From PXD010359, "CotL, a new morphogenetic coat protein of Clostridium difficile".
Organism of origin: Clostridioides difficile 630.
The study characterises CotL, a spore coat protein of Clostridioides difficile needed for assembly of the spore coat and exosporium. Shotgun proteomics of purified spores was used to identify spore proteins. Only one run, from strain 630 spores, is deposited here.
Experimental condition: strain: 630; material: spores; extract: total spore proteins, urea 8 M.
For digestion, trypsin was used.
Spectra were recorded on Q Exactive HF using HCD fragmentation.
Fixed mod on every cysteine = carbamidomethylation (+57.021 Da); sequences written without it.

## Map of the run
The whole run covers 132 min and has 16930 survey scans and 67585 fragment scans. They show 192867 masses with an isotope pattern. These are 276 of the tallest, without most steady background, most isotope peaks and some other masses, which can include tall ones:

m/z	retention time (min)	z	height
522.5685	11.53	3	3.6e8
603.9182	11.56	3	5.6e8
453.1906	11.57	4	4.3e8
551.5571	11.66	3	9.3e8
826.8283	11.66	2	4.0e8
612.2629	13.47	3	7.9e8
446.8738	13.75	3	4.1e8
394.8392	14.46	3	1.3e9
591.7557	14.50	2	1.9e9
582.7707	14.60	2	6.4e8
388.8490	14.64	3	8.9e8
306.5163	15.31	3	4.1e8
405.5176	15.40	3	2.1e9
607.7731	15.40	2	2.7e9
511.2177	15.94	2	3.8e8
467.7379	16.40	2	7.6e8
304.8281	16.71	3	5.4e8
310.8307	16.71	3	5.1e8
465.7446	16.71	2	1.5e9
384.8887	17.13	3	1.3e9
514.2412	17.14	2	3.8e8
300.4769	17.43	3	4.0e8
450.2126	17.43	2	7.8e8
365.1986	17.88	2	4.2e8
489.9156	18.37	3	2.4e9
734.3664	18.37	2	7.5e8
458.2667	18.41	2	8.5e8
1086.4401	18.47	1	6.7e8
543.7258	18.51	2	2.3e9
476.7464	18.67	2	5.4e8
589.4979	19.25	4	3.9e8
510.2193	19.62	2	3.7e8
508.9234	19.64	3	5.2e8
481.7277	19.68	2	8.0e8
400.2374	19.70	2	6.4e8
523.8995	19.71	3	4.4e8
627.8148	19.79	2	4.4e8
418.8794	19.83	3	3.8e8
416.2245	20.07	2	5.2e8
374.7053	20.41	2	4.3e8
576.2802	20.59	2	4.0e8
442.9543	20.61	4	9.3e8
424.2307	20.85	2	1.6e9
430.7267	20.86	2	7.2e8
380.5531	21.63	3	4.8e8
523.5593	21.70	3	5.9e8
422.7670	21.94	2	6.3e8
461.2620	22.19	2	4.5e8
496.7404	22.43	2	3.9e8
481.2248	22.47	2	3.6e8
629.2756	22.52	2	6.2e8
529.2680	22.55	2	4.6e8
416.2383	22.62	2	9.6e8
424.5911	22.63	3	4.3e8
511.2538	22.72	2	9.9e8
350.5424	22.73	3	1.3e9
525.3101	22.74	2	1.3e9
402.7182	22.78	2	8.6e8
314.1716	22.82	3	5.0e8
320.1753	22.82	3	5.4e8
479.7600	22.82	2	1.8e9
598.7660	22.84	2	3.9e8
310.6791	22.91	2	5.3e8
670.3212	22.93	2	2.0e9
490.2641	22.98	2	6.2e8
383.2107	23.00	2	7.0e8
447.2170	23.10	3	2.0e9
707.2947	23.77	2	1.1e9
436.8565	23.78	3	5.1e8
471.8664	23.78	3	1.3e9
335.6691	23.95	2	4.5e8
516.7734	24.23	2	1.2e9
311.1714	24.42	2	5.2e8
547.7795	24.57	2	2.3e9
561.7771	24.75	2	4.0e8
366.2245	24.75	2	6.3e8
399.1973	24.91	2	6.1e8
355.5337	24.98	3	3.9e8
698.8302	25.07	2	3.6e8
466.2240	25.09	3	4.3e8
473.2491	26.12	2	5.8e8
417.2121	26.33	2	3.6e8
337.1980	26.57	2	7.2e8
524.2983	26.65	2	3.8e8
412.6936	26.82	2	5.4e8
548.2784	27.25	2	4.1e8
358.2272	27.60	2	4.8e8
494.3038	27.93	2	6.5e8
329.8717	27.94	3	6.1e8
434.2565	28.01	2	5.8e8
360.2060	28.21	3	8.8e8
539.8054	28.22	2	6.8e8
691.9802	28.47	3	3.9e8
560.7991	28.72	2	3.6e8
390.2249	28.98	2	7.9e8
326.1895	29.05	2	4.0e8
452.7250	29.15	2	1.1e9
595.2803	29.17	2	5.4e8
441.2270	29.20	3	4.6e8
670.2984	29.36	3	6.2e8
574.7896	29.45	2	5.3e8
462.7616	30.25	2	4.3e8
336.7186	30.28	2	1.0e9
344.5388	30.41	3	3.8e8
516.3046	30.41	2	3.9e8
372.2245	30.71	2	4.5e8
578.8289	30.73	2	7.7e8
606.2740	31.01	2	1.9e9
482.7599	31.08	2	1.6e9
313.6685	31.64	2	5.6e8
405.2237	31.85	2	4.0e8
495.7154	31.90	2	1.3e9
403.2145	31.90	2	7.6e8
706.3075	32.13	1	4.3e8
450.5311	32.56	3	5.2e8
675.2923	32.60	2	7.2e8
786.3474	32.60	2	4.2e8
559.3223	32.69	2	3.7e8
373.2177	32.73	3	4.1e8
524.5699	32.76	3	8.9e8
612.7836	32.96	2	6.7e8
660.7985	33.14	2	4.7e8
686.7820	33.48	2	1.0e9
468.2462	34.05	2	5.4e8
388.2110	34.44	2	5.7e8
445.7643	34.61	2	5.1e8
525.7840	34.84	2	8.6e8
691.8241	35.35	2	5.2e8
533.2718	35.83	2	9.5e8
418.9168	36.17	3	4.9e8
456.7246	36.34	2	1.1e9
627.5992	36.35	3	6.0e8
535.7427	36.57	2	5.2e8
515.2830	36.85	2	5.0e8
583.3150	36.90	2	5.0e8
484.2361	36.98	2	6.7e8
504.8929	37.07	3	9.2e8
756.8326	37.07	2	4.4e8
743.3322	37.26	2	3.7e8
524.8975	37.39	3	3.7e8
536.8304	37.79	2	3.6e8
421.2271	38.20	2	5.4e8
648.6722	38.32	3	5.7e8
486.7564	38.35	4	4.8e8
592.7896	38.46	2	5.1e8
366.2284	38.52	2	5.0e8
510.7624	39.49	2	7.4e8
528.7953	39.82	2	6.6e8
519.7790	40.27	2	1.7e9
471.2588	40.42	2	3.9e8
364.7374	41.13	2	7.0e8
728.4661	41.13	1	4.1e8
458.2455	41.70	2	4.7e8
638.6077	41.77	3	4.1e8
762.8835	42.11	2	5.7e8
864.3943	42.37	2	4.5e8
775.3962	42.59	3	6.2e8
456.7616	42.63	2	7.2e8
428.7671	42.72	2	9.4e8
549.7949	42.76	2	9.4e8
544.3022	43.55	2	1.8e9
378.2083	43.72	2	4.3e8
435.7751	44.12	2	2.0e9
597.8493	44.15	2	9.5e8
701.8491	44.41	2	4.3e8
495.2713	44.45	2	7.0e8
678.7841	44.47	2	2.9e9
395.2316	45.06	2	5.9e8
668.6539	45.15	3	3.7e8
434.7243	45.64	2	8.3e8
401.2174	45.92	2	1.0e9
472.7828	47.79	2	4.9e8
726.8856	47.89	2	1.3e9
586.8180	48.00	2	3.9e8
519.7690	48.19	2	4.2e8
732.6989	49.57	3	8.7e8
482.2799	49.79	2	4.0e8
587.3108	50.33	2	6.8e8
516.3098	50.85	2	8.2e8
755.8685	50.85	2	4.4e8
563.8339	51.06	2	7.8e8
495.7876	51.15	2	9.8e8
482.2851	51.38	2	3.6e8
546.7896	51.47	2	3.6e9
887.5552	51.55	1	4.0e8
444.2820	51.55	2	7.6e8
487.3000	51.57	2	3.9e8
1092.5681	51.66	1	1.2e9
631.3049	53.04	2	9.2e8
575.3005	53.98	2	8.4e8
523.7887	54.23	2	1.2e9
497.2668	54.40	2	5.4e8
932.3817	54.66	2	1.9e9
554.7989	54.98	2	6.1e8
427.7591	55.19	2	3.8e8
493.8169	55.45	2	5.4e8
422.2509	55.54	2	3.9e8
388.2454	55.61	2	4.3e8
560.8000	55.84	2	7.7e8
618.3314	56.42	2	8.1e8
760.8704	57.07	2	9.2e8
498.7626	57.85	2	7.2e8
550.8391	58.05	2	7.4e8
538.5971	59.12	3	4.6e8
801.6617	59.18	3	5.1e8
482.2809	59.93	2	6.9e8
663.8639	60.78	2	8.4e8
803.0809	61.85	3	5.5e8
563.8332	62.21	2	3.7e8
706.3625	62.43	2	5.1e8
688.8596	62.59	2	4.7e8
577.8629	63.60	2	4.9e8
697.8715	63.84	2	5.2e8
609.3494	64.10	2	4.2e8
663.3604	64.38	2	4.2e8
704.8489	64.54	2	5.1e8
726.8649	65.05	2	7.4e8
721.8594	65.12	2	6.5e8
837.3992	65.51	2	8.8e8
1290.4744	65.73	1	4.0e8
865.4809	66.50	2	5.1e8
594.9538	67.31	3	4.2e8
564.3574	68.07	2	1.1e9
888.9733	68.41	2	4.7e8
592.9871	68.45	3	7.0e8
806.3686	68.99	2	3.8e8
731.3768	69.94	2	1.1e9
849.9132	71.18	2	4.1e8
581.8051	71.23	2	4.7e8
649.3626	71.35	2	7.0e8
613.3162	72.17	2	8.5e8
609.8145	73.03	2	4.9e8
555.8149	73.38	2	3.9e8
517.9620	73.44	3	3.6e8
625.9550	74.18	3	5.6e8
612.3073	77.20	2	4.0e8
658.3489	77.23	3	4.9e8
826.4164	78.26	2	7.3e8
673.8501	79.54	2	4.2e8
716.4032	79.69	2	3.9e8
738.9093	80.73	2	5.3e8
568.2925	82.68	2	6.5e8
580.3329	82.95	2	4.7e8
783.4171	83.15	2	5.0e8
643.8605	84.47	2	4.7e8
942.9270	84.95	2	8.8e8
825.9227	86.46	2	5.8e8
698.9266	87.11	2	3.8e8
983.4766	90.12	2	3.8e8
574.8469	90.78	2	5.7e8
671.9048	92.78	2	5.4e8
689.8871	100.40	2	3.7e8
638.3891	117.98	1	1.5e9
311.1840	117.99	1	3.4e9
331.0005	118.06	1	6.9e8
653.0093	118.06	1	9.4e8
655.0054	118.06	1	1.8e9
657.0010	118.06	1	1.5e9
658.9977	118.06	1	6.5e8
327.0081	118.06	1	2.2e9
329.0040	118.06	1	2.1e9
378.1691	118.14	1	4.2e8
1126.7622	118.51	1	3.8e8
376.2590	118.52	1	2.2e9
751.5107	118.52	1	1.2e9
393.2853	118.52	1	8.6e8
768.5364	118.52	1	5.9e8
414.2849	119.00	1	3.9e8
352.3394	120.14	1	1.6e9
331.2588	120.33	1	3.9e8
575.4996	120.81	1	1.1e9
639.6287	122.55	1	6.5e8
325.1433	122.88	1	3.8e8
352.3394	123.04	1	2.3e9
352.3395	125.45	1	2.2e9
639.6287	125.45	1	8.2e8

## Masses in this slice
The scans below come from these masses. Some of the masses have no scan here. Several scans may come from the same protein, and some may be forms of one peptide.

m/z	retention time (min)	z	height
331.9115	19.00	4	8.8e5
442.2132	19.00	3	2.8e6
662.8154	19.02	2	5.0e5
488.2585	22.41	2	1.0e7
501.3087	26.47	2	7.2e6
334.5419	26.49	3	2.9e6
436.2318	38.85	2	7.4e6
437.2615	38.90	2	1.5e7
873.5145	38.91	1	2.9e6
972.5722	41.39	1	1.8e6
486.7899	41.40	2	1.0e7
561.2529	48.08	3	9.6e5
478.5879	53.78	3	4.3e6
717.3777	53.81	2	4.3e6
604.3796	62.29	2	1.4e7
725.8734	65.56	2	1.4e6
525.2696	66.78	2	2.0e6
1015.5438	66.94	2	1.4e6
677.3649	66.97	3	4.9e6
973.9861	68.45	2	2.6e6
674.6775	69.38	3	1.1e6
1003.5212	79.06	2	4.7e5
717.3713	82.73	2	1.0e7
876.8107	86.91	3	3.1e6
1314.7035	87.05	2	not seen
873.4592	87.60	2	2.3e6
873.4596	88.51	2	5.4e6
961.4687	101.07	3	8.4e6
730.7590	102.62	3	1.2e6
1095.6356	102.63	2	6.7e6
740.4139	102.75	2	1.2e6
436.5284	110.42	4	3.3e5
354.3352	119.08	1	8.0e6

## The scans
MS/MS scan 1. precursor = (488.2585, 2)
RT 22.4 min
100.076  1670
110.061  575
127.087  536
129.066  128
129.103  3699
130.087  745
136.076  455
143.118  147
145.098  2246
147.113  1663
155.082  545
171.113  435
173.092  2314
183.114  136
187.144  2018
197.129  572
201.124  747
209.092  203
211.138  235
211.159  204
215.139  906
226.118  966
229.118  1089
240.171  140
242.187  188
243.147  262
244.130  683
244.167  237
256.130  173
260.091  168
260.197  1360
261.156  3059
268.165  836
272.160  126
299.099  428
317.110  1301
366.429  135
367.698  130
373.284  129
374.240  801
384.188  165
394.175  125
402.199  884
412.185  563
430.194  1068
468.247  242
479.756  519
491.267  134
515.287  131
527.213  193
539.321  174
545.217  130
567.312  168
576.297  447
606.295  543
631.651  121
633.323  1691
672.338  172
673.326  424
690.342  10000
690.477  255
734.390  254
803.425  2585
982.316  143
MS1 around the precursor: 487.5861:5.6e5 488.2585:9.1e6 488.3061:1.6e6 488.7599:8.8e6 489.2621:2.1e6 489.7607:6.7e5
Candidates, best first:
#1 ATIGGSDINK (very strong, 99%)
Marked peaks: 147.113 [y1], 261.156 [y2], 374.240 [y3], 576.297 [y5], 633.323 [y6], 690.342 [y7], 803.425 [y8], 173.092 [b2], 129.103 [y1-H2O], 130.087 [y1-NH3], 243.147 [y2-H2O], 244.130 [y2-NH3], 672.338 [y7-H2O], 155.082 [b2-H2O], 268.165 [b3-H2O], 145.098 [a2], 143.118 [IG-CO internal], 171.113 [IG internal], 187.144 [TI-CO internal], 197.129 [TI-H2O internal], 201.124 [DI-CO internal], 215.139 [TI internal], 229.118 [DI internal], 272.160 [TIG internal], 317.110 [GGSD internal], 430.194 [SDIN internal]

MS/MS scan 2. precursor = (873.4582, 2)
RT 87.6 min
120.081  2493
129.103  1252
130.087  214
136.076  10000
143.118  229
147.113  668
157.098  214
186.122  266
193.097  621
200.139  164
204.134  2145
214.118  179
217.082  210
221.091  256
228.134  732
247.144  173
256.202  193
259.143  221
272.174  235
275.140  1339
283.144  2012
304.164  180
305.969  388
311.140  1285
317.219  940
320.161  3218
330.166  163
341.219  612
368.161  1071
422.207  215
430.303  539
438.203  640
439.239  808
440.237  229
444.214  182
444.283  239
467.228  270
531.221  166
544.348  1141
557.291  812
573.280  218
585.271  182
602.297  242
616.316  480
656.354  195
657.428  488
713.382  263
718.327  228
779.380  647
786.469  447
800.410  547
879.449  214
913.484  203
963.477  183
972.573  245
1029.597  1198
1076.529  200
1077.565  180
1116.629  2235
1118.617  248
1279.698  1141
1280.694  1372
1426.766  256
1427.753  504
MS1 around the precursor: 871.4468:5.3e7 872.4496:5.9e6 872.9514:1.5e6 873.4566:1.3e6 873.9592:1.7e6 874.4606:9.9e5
Candidates, best first:
#1 VGYFYSGVSEINLIGK (very strong, 99%)
Marked peaks: 147.113 [y1], 204.134 [y2], 317.219 [y3], 430.303 [y4], 544.348 [y5], 657.428 [y6], 786.469 [y7], 972.573 [y9], 1029.597 [y10], 1116.629 [y11], 1279.698 [y12], 1426.766 [y13], 157.098 [b2], 320.161 [b3], 467.228 [b4], 130.087 [y1-NH3], 186.122 [y2-H2O], 129.103 [a2], 193.097 [GY-CO internal], 200.139 [IN-CO internal], 217.082 [SE internal], 221.091 [GY internal], 228.134 [IN internal], 283.144 [YF-CO internal], 311.140 [YF internal], 330.166 [SEI internal], 341.219 [INL internal], 368.161 [GYF internal], 531.221 [GYFY internal], 120.081 [immonium F], 136.076 [immonium Y], 1280.694 [y12 isotope]

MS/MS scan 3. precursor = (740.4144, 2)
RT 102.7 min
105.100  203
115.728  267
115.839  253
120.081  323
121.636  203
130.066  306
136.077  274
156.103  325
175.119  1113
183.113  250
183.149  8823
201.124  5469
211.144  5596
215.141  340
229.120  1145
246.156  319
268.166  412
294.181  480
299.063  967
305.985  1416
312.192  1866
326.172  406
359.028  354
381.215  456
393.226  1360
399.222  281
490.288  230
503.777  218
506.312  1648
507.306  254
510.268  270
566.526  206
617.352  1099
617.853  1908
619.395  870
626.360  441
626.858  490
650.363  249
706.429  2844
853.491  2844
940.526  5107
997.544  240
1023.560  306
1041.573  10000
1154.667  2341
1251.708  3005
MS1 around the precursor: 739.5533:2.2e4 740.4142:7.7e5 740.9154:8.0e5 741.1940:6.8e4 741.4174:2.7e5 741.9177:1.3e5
Candidates, best first:
#1 DIPLTSFSILFAR (very strong, 99%)
Marked peaks: 175.119 [y1], 246.156 [y2], 393.226 [y3], 506.312 [y4], 619.395 [y5], 706.429 [y6], 853.491 [y7], 940.526 [y8], 1041.573 [y9], 1154.667 [y10], 1251.708 [y11], 626.360 [y11++], 229.120 [b2], 326.172 [b3], 1023.560 [y9-H2O], 617.352 [y11-H2O++], 617.853 [y11-NH3++], 201.124 [a2], 183.149 [IP-CO internal], 211.144 [IP internal], 215.141 [LT internal], 294.181 [PLT-H2O internal], 312.192 [PLT internal], 399.222 [PLTS internal], 120.081 [immonium F], 626.858 [y11++ isotope]

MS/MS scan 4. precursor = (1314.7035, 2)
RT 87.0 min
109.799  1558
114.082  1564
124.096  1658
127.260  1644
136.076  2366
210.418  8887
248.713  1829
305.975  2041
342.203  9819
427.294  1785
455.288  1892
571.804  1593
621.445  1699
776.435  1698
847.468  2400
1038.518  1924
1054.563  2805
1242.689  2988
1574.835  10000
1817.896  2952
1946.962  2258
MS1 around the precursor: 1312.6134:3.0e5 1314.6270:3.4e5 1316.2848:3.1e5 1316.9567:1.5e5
Candidates, best first:
#1 IIDIVKENEPITSESIASSLNVTR (strong, 90%)
Marked peaks: 776.435 [y7], 847.468 [y8], 1574.835 [y15], 1817.896 [y17], 1946.962 [y18], 342.203 [b3], 455.288 [b4], 1054.563 [b9], 427.294 [a4]

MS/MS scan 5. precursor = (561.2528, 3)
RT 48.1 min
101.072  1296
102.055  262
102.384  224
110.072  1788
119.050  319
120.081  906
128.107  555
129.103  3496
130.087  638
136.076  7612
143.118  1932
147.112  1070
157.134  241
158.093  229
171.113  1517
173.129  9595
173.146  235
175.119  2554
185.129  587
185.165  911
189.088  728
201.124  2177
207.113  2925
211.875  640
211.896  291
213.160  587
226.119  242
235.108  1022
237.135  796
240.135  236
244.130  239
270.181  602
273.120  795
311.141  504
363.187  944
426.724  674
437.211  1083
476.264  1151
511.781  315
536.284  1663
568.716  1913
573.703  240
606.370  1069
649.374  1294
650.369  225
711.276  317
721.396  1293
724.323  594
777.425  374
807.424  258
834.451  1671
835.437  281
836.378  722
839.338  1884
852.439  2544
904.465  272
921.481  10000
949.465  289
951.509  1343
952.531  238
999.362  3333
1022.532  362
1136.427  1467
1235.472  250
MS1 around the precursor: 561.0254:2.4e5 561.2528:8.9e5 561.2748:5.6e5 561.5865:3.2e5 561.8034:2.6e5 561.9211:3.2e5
Candidates, best first:
#1 YALVVHCGACMMNR (very strong, 99%)
Marked peaks: 175.119 [y1], 711.276 [y5], 839.338 [y7], 999.362 [y8], 1136.427 [y9], 568.716 [y9++], 724.323 [y12++], 235.108 [b2], 158.093 [y1-NH3], 207.113 [a2], 110.072 [immonium H], 136.076 [immonium Y]

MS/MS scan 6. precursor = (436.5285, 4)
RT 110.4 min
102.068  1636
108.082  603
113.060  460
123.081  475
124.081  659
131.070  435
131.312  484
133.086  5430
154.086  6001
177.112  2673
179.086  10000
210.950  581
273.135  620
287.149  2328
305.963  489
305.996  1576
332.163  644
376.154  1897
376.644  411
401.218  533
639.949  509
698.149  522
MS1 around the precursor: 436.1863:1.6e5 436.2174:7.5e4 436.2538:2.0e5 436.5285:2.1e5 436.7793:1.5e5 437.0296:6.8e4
Candidates, best first: none found

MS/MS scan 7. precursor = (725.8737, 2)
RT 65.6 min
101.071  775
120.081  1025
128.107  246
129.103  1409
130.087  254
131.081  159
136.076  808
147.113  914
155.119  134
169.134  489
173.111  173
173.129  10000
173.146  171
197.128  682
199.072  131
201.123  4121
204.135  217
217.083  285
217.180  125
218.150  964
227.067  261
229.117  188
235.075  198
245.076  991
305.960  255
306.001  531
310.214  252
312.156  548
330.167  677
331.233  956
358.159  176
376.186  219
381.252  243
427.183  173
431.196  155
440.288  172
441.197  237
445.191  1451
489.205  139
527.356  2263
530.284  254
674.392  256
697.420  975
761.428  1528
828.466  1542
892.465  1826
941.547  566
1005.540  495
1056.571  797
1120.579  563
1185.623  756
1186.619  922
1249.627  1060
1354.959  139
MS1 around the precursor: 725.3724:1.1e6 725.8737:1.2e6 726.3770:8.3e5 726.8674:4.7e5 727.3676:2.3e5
Candidates, best first:
#1 TVEDIMSM[+15.9949]PVLAK selected as M+1 (very strong, 99%)
Marked peaks: 147.113 [y1], 218.150 [y2], 331.233 [y3], 527.356 [y5], 674.392 [y6], 761.428 [y7], 892.465 [y8], 1005.540 [y9], 1120.579 [y10], 1249.627 [y11], 201.123 [b2], 330.167 [b3], 445.191 [b4], 129.103 [y1-H2O], 130.087 [y1-NH3], 828.466 [y8-CH4SO], 941.547 [y9-CH4SO], 1056.571 [y10-CH4SO], 1185.623 [y11-CH4SO], 312.156 [b3-H2O], 427.183 [b4-H2O], 173.129 [a2], 169.134 [PV-CO internal], 197.128 [PV internal], 217.083 [ED-CO internal], 227.067 [ED-H2O internal], 229.117 [VE internal], 235.075 [SM[+15.9949] internal], 245.076 [ED internal], 310.214 [PVL internal], 358.159 [EDI internal], 381.252 [PVLA internal], 431.196 [SM[+15.9949]PV internal], 489.205 [EDIM internal], 1186.619 [y11-CH4SO isotope]

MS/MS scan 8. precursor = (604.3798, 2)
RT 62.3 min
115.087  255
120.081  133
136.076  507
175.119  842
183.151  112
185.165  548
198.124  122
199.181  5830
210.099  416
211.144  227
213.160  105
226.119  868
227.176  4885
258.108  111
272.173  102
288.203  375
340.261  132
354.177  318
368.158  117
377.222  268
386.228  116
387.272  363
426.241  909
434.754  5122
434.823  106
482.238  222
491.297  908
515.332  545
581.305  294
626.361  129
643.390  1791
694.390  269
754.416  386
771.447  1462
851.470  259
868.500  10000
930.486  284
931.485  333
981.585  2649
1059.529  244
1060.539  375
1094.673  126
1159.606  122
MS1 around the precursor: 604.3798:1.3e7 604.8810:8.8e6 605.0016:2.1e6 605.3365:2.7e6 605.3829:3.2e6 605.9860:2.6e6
Candidates, best first:
#1 LILPQQQVIR (very strong, 99%)
Marked peaks: 175.119 [y1], 288.203 [y2], 387.272 [y3], 515.332 [y4], 643.390 [y5], 771.447 [y6], 386.228 [y6++], 868.500 [y7], 434.754 [y7++], 981.585 [y8], 491.297 [y8++], 1094.673 [y9], 227.176 [b2], 340.261 [b3], 626.361 [y5-NH3], 754.416 [y6-NH3], 851.470 [y7-NH3], 426.241 [y7-NH3++], 199.181 [a2], 183.151 [LP-CO internal], 185.165 [VI-CO internal], 198.124 [PQ-CO internal], 211.144 [LP internal], 213.160 [VI internal], 226.119 [PQ internal], 354.177 [PQQ internal], 482.238 [PQQQ internal], 581.305 [PQQQV internal], 694.390 [PQQQVI internal]

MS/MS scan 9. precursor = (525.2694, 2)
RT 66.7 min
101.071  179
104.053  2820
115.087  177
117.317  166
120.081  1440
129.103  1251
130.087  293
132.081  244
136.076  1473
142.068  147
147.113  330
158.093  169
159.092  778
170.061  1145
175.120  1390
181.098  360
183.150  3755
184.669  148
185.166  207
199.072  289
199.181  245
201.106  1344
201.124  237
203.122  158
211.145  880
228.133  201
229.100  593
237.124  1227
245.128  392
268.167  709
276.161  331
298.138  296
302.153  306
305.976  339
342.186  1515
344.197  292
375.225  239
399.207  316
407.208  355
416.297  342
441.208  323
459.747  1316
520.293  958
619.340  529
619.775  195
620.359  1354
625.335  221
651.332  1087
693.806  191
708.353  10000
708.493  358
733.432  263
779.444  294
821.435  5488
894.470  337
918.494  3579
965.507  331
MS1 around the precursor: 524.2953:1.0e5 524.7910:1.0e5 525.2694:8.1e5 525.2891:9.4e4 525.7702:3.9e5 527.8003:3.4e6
Candidates, best first:
#1 MPIGMIMTR (very strong, 99%)
Marked peaks: 175.120 [y1], 407.208 [y3], 520.293 [y4], 651.332 [y5], 708.353 [y6], 821.435 [y7], 918.494 [y8], 459.747 [y8++], 229.100 [b2], 342.186 [b3], 399.207 [b4], 158.093 [y1-NH3], 201.106 [a2], 183.150 [PI-CO internal], 211.145 [PI internal], 268.167 [PIG internal], 302.153 [IGM internal], 104.053 [immonium M]

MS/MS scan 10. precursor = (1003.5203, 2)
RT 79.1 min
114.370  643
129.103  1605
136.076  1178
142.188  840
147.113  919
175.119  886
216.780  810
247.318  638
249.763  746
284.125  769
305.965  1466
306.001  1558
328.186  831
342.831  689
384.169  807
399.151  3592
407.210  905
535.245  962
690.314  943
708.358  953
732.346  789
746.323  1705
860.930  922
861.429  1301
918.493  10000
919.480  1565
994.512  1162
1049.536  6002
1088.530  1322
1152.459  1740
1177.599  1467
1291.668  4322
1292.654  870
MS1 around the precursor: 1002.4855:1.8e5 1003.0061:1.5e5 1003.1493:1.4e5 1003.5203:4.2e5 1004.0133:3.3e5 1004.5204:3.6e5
Relative to scan 9, this peptide measures about 956.50 Da heavier. Shared peaks include that scan's y1, y3, y6 and y8.
Candidates, best first:
#1 ATIGGSDINKMPIGMIMTR (strong, 90%)
Marked peaks: 175.119 [y1], 407.210 [y3], 708.358 [y6], 918.493 [y8], 1049.536 [y9], 1291.668 [y11], 860.930 [y16++], 1088.530 [b11], 994.512 [p-H2O++], 861.429 [y16++ isotope]

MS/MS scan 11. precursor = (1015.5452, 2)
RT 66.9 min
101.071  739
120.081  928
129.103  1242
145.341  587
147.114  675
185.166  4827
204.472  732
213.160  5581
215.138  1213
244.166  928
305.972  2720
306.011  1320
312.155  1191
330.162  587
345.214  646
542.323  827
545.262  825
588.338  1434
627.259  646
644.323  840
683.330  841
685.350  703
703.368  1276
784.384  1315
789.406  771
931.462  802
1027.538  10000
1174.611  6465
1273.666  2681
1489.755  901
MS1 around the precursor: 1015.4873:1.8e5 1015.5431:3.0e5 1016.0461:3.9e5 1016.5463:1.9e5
Candidates, best first:
#1 LVITDSQVFPQVDKDTPK (very strong, 99%)
Marked peaks: 147.114 [y1], 244.166 [y2], 345.214 [y3], 588.338 [y5], 703.368 [y6], 1027.538 [y9], 1174.611 [y10], 1273.666 [y11], 213.160 [b2], 542.323 [b5], 129.103 [y1-H2O], 685.350 [y6-H2O], 185.166 [a2], 215.138 [IT internal], 101.071 [immonium Q], 120.081 [immonium F]

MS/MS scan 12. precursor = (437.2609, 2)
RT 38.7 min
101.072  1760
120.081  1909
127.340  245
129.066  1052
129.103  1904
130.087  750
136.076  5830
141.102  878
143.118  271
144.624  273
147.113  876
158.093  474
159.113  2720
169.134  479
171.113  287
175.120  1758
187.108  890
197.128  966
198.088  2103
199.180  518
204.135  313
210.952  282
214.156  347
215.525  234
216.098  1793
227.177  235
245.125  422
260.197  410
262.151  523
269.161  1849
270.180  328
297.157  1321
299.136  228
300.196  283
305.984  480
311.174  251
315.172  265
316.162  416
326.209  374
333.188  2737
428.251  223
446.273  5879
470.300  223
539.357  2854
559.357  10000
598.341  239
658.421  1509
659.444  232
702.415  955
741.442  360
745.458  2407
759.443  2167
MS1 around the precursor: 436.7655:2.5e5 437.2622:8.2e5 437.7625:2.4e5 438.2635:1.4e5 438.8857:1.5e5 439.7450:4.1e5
Candidates, best first:
#1 GASVLLASR (very strong, 99%)
Marked peaks: 175.120 [y1], 262.151 [y2], 333.188 [y3], 446.273 [y4], 559.357 [y5], 658.421 [y6], 745.458 [y7], 129.066 [b2], 216.098 [b3], 428.251 [b5], 158.093 [y1-NH3], 245.125 [y2-NH3], 316.162 [y3-NH3], 198.088 [b3-H2O], 297.157 [b4-H2O], 101.072 [a2], 159.113 [SV-CO internal], 187.108 [SV internal], 199.180 [LL-CO internal], 227.177 [LL internal]

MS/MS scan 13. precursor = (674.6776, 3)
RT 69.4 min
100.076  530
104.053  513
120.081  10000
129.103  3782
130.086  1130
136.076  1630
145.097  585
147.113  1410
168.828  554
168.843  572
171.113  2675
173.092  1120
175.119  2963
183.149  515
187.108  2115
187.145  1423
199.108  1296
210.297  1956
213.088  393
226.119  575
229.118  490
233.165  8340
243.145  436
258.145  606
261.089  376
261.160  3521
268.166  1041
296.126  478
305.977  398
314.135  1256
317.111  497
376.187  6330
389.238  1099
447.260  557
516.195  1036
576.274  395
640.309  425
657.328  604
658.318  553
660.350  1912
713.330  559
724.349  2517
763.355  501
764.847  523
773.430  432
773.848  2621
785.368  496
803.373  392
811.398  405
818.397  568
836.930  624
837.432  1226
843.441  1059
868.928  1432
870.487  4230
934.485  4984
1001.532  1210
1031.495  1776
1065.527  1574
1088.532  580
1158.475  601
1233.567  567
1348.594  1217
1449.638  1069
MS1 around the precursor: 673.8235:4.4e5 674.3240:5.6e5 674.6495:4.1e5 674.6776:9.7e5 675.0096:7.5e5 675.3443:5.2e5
Against scan 10, this peptide measures about 15.98 Da heavier. Recurring here: that scan's b11 and y1. Shifted by that mass, divided by the ion's charge: scan 10's y6 to 724.349, y8 to 934.485, y9 to 1065.527, y16++ to 868.928.
Candidates, best first:
#1 ATIGGSDINKMPIGM[+15.9949]IMTR (weak, 50%)
#2 ATIGGSDINKMPIGMIM[+15.9949]TR (very weak, 35%)
The fragments leave the site open.
Marked peaks (best match): 175.119 [y1], 724.349 [y6], 837.432 [y7], 934.485 [y8], 1065.527 [y9], 868.928 [y16++], 173.092 [b2], 1088.532 [b11], 660.350 [y6-CH4SO], 773.430 [y7-CH4SO], 870.487 [y8-CH4SO], 1001.532 [y9-CH4SO], 836.930 [y16-CH4SO++], 268.166 [b3-H2O], 811.398 [b9-H2O], 145.097 [a2], 104.053 [immonium M]

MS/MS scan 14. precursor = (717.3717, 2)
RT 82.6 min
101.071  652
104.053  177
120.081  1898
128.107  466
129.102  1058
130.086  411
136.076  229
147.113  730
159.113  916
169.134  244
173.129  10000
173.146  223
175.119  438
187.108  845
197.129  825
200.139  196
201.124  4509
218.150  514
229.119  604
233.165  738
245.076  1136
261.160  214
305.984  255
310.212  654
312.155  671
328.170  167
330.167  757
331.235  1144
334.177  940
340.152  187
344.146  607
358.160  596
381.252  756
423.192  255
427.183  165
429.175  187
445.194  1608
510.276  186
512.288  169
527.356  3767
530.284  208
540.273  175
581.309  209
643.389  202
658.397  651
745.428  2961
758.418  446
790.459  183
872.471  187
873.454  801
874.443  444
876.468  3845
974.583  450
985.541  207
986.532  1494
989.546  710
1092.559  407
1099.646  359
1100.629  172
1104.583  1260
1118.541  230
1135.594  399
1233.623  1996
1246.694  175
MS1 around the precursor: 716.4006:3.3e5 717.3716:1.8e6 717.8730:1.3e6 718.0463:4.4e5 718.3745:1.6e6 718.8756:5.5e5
Candidates, best first:
#1 TVEDIMSMPVLAK (very strong, 99%)
Marked peaks: 147.113 [y1], 218.150 [y2], 331.235 [y3], 527.356 [y5], 658.397 [y6], 745.428 [y7], 876.468 [y8], 989.546 [y9], 1104.583 [y10], 1233.623 [y11], 201.124 [b2], 330.167 [b3], 445.194 [b4], 129.102 [y1-H2O], 130.086 [y1-NH3], 200.139 [y2-H2O], 312.155 [b3-H2O], 427.183 [b4-H2O], 173.129 [a2], 169.134 [PV-CO internal], 197.129 [PV internal], 229.119 [VE internal], 245.076 [ED internal], 310.212 [PVL internal], 328.170 [MPV internal], 340.152 [EDI-H2O internal], 344.146 [VED internal], 358.160 [EDI internal], 381.252 [PVLA internal], 104.053 [immonium M]

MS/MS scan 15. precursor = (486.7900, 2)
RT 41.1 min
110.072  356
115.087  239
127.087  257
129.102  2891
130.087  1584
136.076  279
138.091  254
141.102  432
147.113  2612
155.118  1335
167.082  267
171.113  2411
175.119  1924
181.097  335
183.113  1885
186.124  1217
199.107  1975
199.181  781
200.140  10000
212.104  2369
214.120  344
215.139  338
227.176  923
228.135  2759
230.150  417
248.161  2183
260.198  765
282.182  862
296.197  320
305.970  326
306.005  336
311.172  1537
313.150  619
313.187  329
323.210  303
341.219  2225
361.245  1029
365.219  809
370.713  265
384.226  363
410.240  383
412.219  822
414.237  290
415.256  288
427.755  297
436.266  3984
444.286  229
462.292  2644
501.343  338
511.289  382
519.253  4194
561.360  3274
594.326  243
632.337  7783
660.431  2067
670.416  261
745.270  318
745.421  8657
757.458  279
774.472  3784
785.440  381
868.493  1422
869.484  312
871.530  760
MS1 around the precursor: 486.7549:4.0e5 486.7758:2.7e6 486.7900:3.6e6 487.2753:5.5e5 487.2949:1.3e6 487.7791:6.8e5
Candidates, best first:
#1 TPNVVTLTK (very strong, 99%)
Marked peaks: 147.113 [y1], 248.161 [y2], 361.245 [y3], 462.292 [y4], 561.360 [y5], 660.431 [y6], 774.472 [y7], 871.530 [y8], 436.266 [y8++], 199.107 [b2], 313.150 [b3], 412.219 [b4], 511.289 [b5], 129.102 [y1-H2O], 130.087 [y1-NH3], 230.150 [y2-H2O], 444.286 [y4-H2O], 427.755 [y8-NH3++], 181.097 [b2-H2O], 594.326 [b6-H2O], 171.113 [a2], 384.226 [a4], 311.172 [PNV internal], 313.187 [NVV internal], 410.240 [PNVV internal], 414.237 [NVVT internal], 415.256 [VTLT internal]
Likely also present: NLLLSQER, 2+, precursor 486.78. Ions: 175.119 [y1], 228.135 [b2], 341.219 [b3], 519.253 [y4], 632.337 [y5], 745.421 [y6]

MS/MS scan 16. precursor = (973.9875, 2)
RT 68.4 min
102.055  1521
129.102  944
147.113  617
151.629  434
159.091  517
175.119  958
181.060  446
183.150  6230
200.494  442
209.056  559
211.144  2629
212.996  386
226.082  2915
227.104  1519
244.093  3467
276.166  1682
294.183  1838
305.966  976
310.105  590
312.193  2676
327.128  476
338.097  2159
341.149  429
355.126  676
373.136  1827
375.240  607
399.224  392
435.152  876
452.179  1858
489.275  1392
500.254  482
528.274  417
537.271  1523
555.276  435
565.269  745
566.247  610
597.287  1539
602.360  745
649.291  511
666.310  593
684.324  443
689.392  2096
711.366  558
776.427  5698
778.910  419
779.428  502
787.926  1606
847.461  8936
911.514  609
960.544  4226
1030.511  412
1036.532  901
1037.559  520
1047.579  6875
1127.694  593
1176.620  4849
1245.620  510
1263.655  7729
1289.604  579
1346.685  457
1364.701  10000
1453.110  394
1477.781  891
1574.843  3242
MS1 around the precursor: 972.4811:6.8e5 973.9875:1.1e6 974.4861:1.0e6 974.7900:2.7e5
Relative to scan 4, the neutral mass is about 681.43 Da lighter. Shared peaks include that scan's y7, y8 and y15. Shifted by that mass: scan 4's b9 to 373.136 (b3 here).
Candidates, best first:
#1 ENEPITSESIASSLNVTR (very strong, 99%)
Marked peaks: 175.119 [y1], 276.166 [y2], 375.240 [y3], 489.275 [y4], 602.360 [y5], 689.392 [y6], 776.427 [y7], 847.461 [y8], 960.544 [y9], 1047.579 [y10], 1176.620 [y11], 1263.655 [y12], 1364.701 [y13], 1477.781 [y14], 1574.843 [y15], 787.926 [y15++], 244.093 [b2], 373.136 [b3], 684.324 [b6], 1346.685 [y13-H2O], 778.910 [y15-H2O++], 226.082 [b2-H2O], 355.126 [b3-H2O], 452.179 [b4-H2O], 565.269 [b5-H2O], 566.247 [b5-NH3], 666.310 [b6-H2O], 102.055 [a1], 183.150 [PI-CO internal], 211.144 [PI internal], 227.104 [EP internal], 294.183 [PIT-H2O internal], 312.193 [PIT internal], 399.224 [PITS internal]

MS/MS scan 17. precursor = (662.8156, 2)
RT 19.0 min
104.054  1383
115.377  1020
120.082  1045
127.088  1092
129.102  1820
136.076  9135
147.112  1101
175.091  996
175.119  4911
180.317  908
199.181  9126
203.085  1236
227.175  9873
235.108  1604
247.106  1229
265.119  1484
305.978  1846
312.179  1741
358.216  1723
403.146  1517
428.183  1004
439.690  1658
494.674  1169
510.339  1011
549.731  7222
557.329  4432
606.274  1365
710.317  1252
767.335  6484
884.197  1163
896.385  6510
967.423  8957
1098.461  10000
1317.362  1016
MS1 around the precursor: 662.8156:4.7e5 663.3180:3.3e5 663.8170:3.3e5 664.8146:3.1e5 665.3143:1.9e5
Candidates, best first:
#1 ILMAEGCTHHR (very strong, 99%)
Marked peaks: 175.119 [y1], 312.179 [y2], 710.317 [y5], 767.335 [y6], 896.385 [y7], 967.423 [y8], 1098.461 [y9], 549.731 [y9++], 606.274 [y10++], 227.175 [b2], 358.216 [b3], 439.690 [y7-H2O++], 199.181 [a2], 175.091 [MA-CO internal], 203.085 [MA internal], 104.054 [immonium M]

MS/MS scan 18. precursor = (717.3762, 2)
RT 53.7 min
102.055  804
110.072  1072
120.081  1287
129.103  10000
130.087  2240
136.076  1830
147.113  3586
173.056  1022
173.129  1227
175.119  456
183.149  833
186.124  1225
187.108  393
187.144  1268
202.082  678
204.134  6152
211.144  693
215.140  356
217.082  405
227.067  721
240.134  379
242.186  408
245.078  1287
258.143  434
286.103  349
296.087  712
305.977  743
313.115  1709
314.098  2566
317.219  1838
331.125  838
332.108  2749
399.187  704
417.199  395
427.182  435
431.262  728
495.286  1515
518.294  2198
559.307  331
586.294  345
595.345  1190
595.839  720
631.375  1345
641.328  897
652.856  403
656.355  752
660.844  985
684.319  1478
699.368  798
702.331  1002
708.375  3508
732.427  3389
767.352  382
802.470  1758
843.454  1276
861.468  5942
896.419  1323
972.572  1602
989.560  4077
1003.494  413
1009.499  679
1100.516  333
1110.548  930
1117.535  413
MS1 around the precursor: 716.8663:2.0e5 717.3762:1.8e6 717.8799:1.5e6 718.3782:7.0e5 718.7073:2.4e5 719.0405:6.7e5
Candidates, best first:
#1 EDSLKETLSNLGK (very strong, 99%)
Marked peaks: 147.113 [y1], 204.134 [y2], 317.219 [y3], 431.262 [y4], 518.294 [y5], 631.375 [y6], 732.427 [y7], 861.468 [y8], 989.560 [y9], 495.286 [y9++], 595.345 [y11++], 652.856 [y12++], 245.078 [b2], 332.108 [b3], 702.331 [b6], 1003.494 [b9], 1117.535 [b10], 129.103 [y1-H2O], 130.087 [y1-NH3], 186.124 [y2-H2O], 187.108 [y2-NH3], 843.454 [y8-H2O], 227.067 [b2-H2O], 314.098 [b3-H2O], 427.182 [b4-H2O], 684.319 [b6-H2O], 1100.516 [b10-NH3], 102.055 [a1], 217.082 [a2], 708.375 [p-H2O++], 187.144 [TL-CO internal], 202.082 [SN internal], 215.140 [TL internal], 240.134 [KE-H2O internal], 242.186 [LK internal], 258.143 [KE internal]

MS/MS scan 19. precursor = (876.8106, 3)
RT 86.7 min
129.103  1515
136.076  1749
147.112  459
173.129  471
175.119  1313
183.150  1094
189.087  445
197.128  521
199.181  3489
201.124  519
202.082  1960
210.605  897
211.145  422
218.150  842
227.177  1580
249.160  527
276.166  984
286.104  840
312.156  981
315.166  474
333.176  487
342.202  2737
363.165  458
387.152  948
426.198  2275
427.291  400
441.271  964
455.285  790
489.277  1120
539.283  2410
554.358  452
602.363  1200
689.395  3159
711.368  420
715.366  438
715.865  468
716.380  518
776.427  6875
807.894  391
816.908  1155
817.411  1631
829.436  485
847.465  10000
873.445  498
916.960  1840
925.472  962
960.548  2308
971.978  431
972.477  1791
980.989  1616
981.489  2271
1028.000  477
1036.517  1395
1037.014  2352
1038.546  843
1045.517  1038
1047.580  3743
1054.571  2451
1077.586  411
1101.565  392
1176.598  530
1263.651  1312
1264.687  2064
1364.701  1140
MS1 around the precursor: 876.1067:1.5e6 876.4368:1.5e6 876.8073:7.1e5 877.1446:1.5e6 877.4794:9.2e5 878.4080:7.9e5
The same neutral mass as scan 4, in a different charge state and at about the same time. Shared peaks include scan 4's b3, b4, b9, y7 and y8.
Candidates, best first:
#1 IIDIVKENEPITSESIASSLNVTR (very strong, 99%)
Marked peaks: 175.119 [y1], 276.166 [y2], 489.277 [y4], 602.363 [y5], 689.395 [y6], 776.427 [y7], 847.465 [y8], 960.548 [y9], 1047.580 [y10], 1263.651 [y12], 1364.701 [y13], 227.177 [b2], 342.202 [b3], 455.285 [b4], 554.358 [b5], 1054.571 [b9], 199.181 [a2], 427.291 [a4], 173.129 [SI-CO internal], 183.150 [PI-CO internal], 189.087 [TS internal], 201.124 [SI internal], 211.145 [PI internal], 315.166 [SLN internal], 441.271 [IDIV internal]

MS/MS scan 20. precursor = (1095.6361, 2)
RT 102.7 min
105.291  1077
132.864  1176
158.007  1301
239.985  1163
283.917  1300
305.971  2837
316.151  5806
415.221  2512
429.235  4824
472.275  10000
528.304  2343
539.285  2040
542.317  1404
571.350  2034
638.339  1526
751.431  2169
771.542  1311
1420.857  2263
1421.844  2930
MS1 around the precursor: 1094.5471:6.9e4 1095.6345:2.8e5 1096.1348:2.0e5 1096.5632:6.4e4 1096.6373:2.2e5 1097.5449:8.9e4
Candidates, best first:
#1 LVSDLIEPNDLVVLVVPIDK (strong, 90%)
Marked peaks: 472.275 [y4], 571.350 [y5], 1420.857 [y13], 415.221 [b4], 528.304 [b5], 316.151 [SDL internal], 429.235 [SDLI internal], 539.285 [PNDLV internal]

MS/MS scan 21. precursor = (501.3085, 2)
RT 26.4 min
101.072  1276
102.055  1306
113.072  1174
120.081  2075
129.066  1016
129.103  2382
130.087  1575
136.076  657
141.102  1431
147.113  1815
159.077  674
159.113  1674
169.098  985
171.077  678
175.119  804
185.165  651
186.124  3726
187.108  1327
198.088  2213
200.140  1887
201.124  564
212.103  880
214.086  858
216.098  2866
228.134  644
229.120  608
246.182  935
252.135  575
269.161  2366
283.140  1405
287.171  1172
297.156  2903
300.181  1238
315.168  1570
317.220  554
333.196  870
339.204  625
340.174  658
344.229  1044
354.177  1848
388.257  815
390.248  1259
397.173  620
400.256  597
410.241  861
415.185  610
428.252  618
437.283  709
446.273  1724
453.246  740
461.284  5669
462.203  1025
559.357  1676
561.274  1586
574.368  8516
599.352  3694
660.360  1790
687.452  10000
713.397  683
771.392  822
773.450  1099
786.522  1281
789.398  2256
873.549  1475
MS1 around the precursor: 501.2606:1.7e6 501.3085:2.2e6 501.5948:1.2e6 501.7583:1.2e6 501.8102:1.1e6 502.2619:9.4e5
Compared with scan 12, this peptide measures about 128.10 Da heavier. The peaks in common include scan 12's b2, b3 and b5. Moved by the same mass: scan 12's y2 to 390.248 (y3 here), y3 to 461.284 (y4 here), y4 to 574.368 (y5 here), y5 to 687.452 (y6 here), y6 to 786.522 (y7 here).
Candidates, best first:
#1 GASVLLASRK (very strong, 99%)
Marked peaks: 147.113 [y1], 390.248 [y3], 461.284 [y4], 574.368 [y5], 687.452 [y6], 344.229 [y6++], 786.522 [y7], 873.549 [y8], 437.283 [y8++], 129.066 [b2], 216.098 [b3], 315.168 [b4], 428.252 [b5], 129.103 [y1-H2O], 130.087 [y1-NH3], 198.088 [b3-H2O], 297.156 [b4-H2O], 410.241 [b5-H2O], 101.072 [a2], 287.171 [a4], 400.256 [a5], 159.077 [AS internal], 159.113 [SV-CO internal], 169.098 [SV-H2O internal], 187.108 [SV internal]

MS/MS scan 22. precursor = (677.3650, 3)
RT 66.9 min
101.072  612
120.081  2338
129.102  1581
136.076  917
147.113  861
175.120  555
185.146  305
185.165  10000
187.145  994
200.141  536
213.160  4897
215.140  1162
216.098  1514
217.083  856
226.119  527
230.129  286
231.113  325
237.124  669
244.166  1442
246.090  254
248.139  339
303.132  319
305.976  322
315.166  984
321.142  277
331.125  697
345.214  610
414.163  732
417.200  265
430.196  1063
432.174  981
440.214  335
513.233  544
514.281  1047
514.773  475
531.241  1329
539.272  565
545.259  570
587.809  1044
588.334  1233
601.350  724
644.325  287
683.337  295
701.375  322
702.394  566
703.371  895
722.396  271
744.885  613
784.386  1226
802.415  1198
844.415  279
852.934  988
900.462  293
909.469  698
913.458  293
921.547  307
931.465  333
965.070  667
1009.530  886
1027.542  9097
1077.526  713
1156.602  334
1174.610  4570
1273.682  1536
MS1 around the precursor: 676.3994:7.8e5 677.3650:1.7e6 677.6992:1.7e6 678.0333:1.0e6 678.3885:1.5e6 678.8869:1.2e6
The same neutral mass as scan 11, at another charge and at about the same time. The peaks in common include scan 11's y1, y2, y3, y5, y6, y9, y10 and y11.
Candidates, best first:
#1 LVITDSQVFPQVDKDTPK (very strong, 99%)
Marked peaks: 147.113 [y1], 244.166 [y2], 345.214 [y3], 588.334 [y5], 703.371 [y6], 1027.542 [y9], 514.281 [y9++], 1174.610 [y10], 587.809 [y10++], 1273.682 [y11], 701.375 [y12++], 744.885 [y13++], 852.934 [y15++], 909.469 [y16++], 213.160 [b2], 129.102 [y1-H2O], 913.458 [y8-NH3], 1009.530 [y9-H2O], 1156.602 [y10-H2O], 844.415 [y15-NH3++], 900.462 [y16-H2O++], 185.165 [a2], 187.145 [IT-CO internal], 215.140 [IT internal], 216.098 [SQ internal], 217.083 [TD internal], 226.119 [PQ internal], 315.166 [SQV internal], 331.125 [DSQ internal], 417.200 [ITDS internal], 430.196 [DSQV internal], 432.174 [TDSQ internal], 440.214 [PQVD internal], 683.337 [PQVDKD internal], 101.072 [immonium Q], 120.081 [immonium F]

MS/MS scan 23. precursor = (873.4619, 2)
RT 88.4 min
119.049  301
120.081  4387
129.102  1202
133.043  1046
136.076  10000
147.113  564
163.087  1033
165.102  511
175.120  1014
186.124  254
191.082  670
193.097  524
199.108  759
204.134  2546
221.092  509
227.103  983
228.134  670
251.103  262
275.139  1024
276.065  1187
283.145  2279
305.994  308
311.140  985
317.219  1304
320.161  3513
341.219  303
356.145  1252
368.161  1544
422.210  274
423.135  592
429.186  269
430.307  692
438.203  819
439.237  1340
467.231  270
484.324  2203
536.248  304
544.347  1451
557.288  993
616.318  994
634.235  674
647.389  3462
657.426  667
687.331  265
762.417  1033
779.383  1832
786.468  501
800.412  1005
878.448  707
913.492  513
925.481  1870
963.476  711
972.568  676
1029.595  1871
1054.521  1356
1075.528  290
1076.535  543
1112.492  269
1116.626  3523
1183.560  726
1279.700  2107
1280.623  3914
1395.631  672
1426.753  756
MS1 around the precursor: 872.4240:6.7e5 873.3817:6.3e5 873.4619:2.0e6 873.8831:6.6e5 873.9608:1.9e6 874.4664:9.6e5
Same precursor as scan 2. The peaks in common include scan 2's y5, y6, y7, y9, y10, y11, y12 and y13.
Candidates, best first:
#1 VGYFYSGVSEINLIGK (very strong, 99%)
Marked peaks: 147.113 [y1], 204.134 [y2], 317.219 [y3], 430.307 [y4], 544.347 [y5], 657.426 [y6], 786.468 [y7], 972.568 [y9], 1029.595 [y10], 1116.626 [y11], 1279.700 [y12], 1426.753 [y13], 320.161 [b3], 467.231 [b4], 186.124 [y2-H2O], 129.102 [a2], 439.237 [a4], 193.097 [GY-CO internal], 221.092 [GY internal], 228.134 [IN internal], 251.103 [YS internal], 283.145 [YF-CO internal], 311.140 [YF internal], 341.219 [INL internal], 368.161 [GYF internal], 120.081 [immonium F], 136.076 [immonium Y]

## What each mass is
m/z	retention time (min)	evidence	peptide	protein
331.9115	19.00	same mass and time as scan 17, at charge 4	ILMAEGCTHHR	ATP/GTP-binding protein (Q185U1)
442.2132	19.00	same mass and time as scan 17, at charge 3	ILMAEGCTHHR	ATP/GTP-binding protein (Q185U1)
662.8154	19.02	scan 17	ILMAEGCTHHR	ATP/GTP-binding protein (Q185U1)
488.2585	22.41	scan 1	ATIGGSDINK	Transcriptional repressor ccpn (Q181Z7)
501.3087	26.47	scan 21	GASVLLASRK	Transcriptional repressor ccpn (Q181Z7)
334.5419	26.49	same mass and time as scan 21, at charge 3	GASVLLASRK	Transcriptional repressor ccpn (Q181Z7)
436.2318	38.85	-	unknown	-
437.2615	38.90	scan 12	GASVLLASR	Transcriptional repressor ccpn (Q181Z7)
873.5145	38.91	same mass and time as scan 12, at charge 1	GASVLLASR	Transcriptional repressor ccpn (Q181Z7)
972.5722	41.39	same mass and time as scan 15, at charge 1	TPNVVTLTK	Transcriptional repressor ccpn (Q181Z7)
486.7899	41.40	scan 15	TPNVVTLTK	Transcriptional repressor ccpn (Q181Z7)
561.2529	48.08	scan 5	YALVVHCGACMMNR	ATP/GTP-binding protein (Q185U1)
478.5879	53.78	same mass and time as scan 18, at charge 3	EDSLKETLSNLGK	ATP/GTP-binding protein (Q185U1)
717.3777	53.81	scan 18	EDSLKETLSNLGK	ATP/GTP-binding protein (Q185U1)
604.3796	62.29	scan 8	LILPQQQVIR	ATP/GTP-binding protein (Q185U1)
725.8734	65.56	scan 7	TVEDIMSM[+15.9949]PVLAK selected as M+1	Transcriptional repressor ccpn (Q181Z7)
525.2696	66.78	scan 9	MPIGMIMTR	Transcriptional repressor ccpn (Q181Z7)
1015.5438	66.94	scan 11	LVITDSQVFPQVDKDTPK	ATP/GTP-binding protein (Q185U1)
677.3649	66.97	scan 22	LVITDSQVFPQVDKDTPK	ATP/GTP-binding protein (Q185U1)
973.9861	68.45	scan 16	ENEPITSESIASSLNVTR	Transcriptional repressor ccpn (Q181Z7)
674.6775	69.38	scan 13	ATIGGSDINKMPIGM[+15.9949]IMTR (site uncertain)	Transcriptional repressor ccpn (Q181Z7)
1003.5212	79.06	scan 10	ATIGGSDINKMPIGMIMTR	Transcriptional repressor ccpn (Q181Z7)
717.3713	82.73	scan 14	TVEDIMSMPVLAK	Transcriptional repressor ccpn (Q181Z7)
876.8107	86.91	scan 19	IIDIVKENEPITSESIASSLNVTR	Transcriptional repressor ccpn (Q181Z7)
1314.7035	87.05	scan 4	IIDIVKENEPITSESIASSLNVTR	Transcriptional repressor ccpn (Q181Z7)
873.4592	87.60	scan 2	VGYFYSGVSEINLIGK	Transcriptional repressor ccpn (Q181Z7)
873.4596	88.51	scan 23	VGYFYSGVSEINLIGK	Transcriptional repressor ccpn (Q181Z7)
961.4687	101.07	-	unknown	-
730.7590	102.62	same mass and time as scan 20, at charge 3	LVSDLIEPNDLVVLVVPIDK	ATP/GTP-binding protein (Q185U1)
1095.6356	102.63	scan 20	LVSDLIEPNDLVVLVVPIDK	ATP/GTP-binding protein (Q185U1)
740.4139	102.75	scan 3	DIPLTSFSILFAR	ATP/GTP-binding protein (Q185U1)
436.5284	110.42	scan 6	unknown	-
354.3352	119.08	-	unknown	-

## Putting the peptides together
- Scans 1, 2, 4, 7, 9, 10, 12, 13, 14, 15, 16, 19, 21 and 23: 10 peptides of Transcriptional repressor ccpn (CD630_24120, Q181Z7). These scans cover residues 13-36, 58-73, 79-91 and 132-169 of its 212 residues.
- Scans 3, 5, 8, 11, 17, 18, 20 and 22: 7 peptides of ATP/GTP-binding protein (CD630_21540, Q185U1). These scans cover residues 181-200, 207-216, 230-242, 246-276, 300-310 and 349-362 of its 402 residues.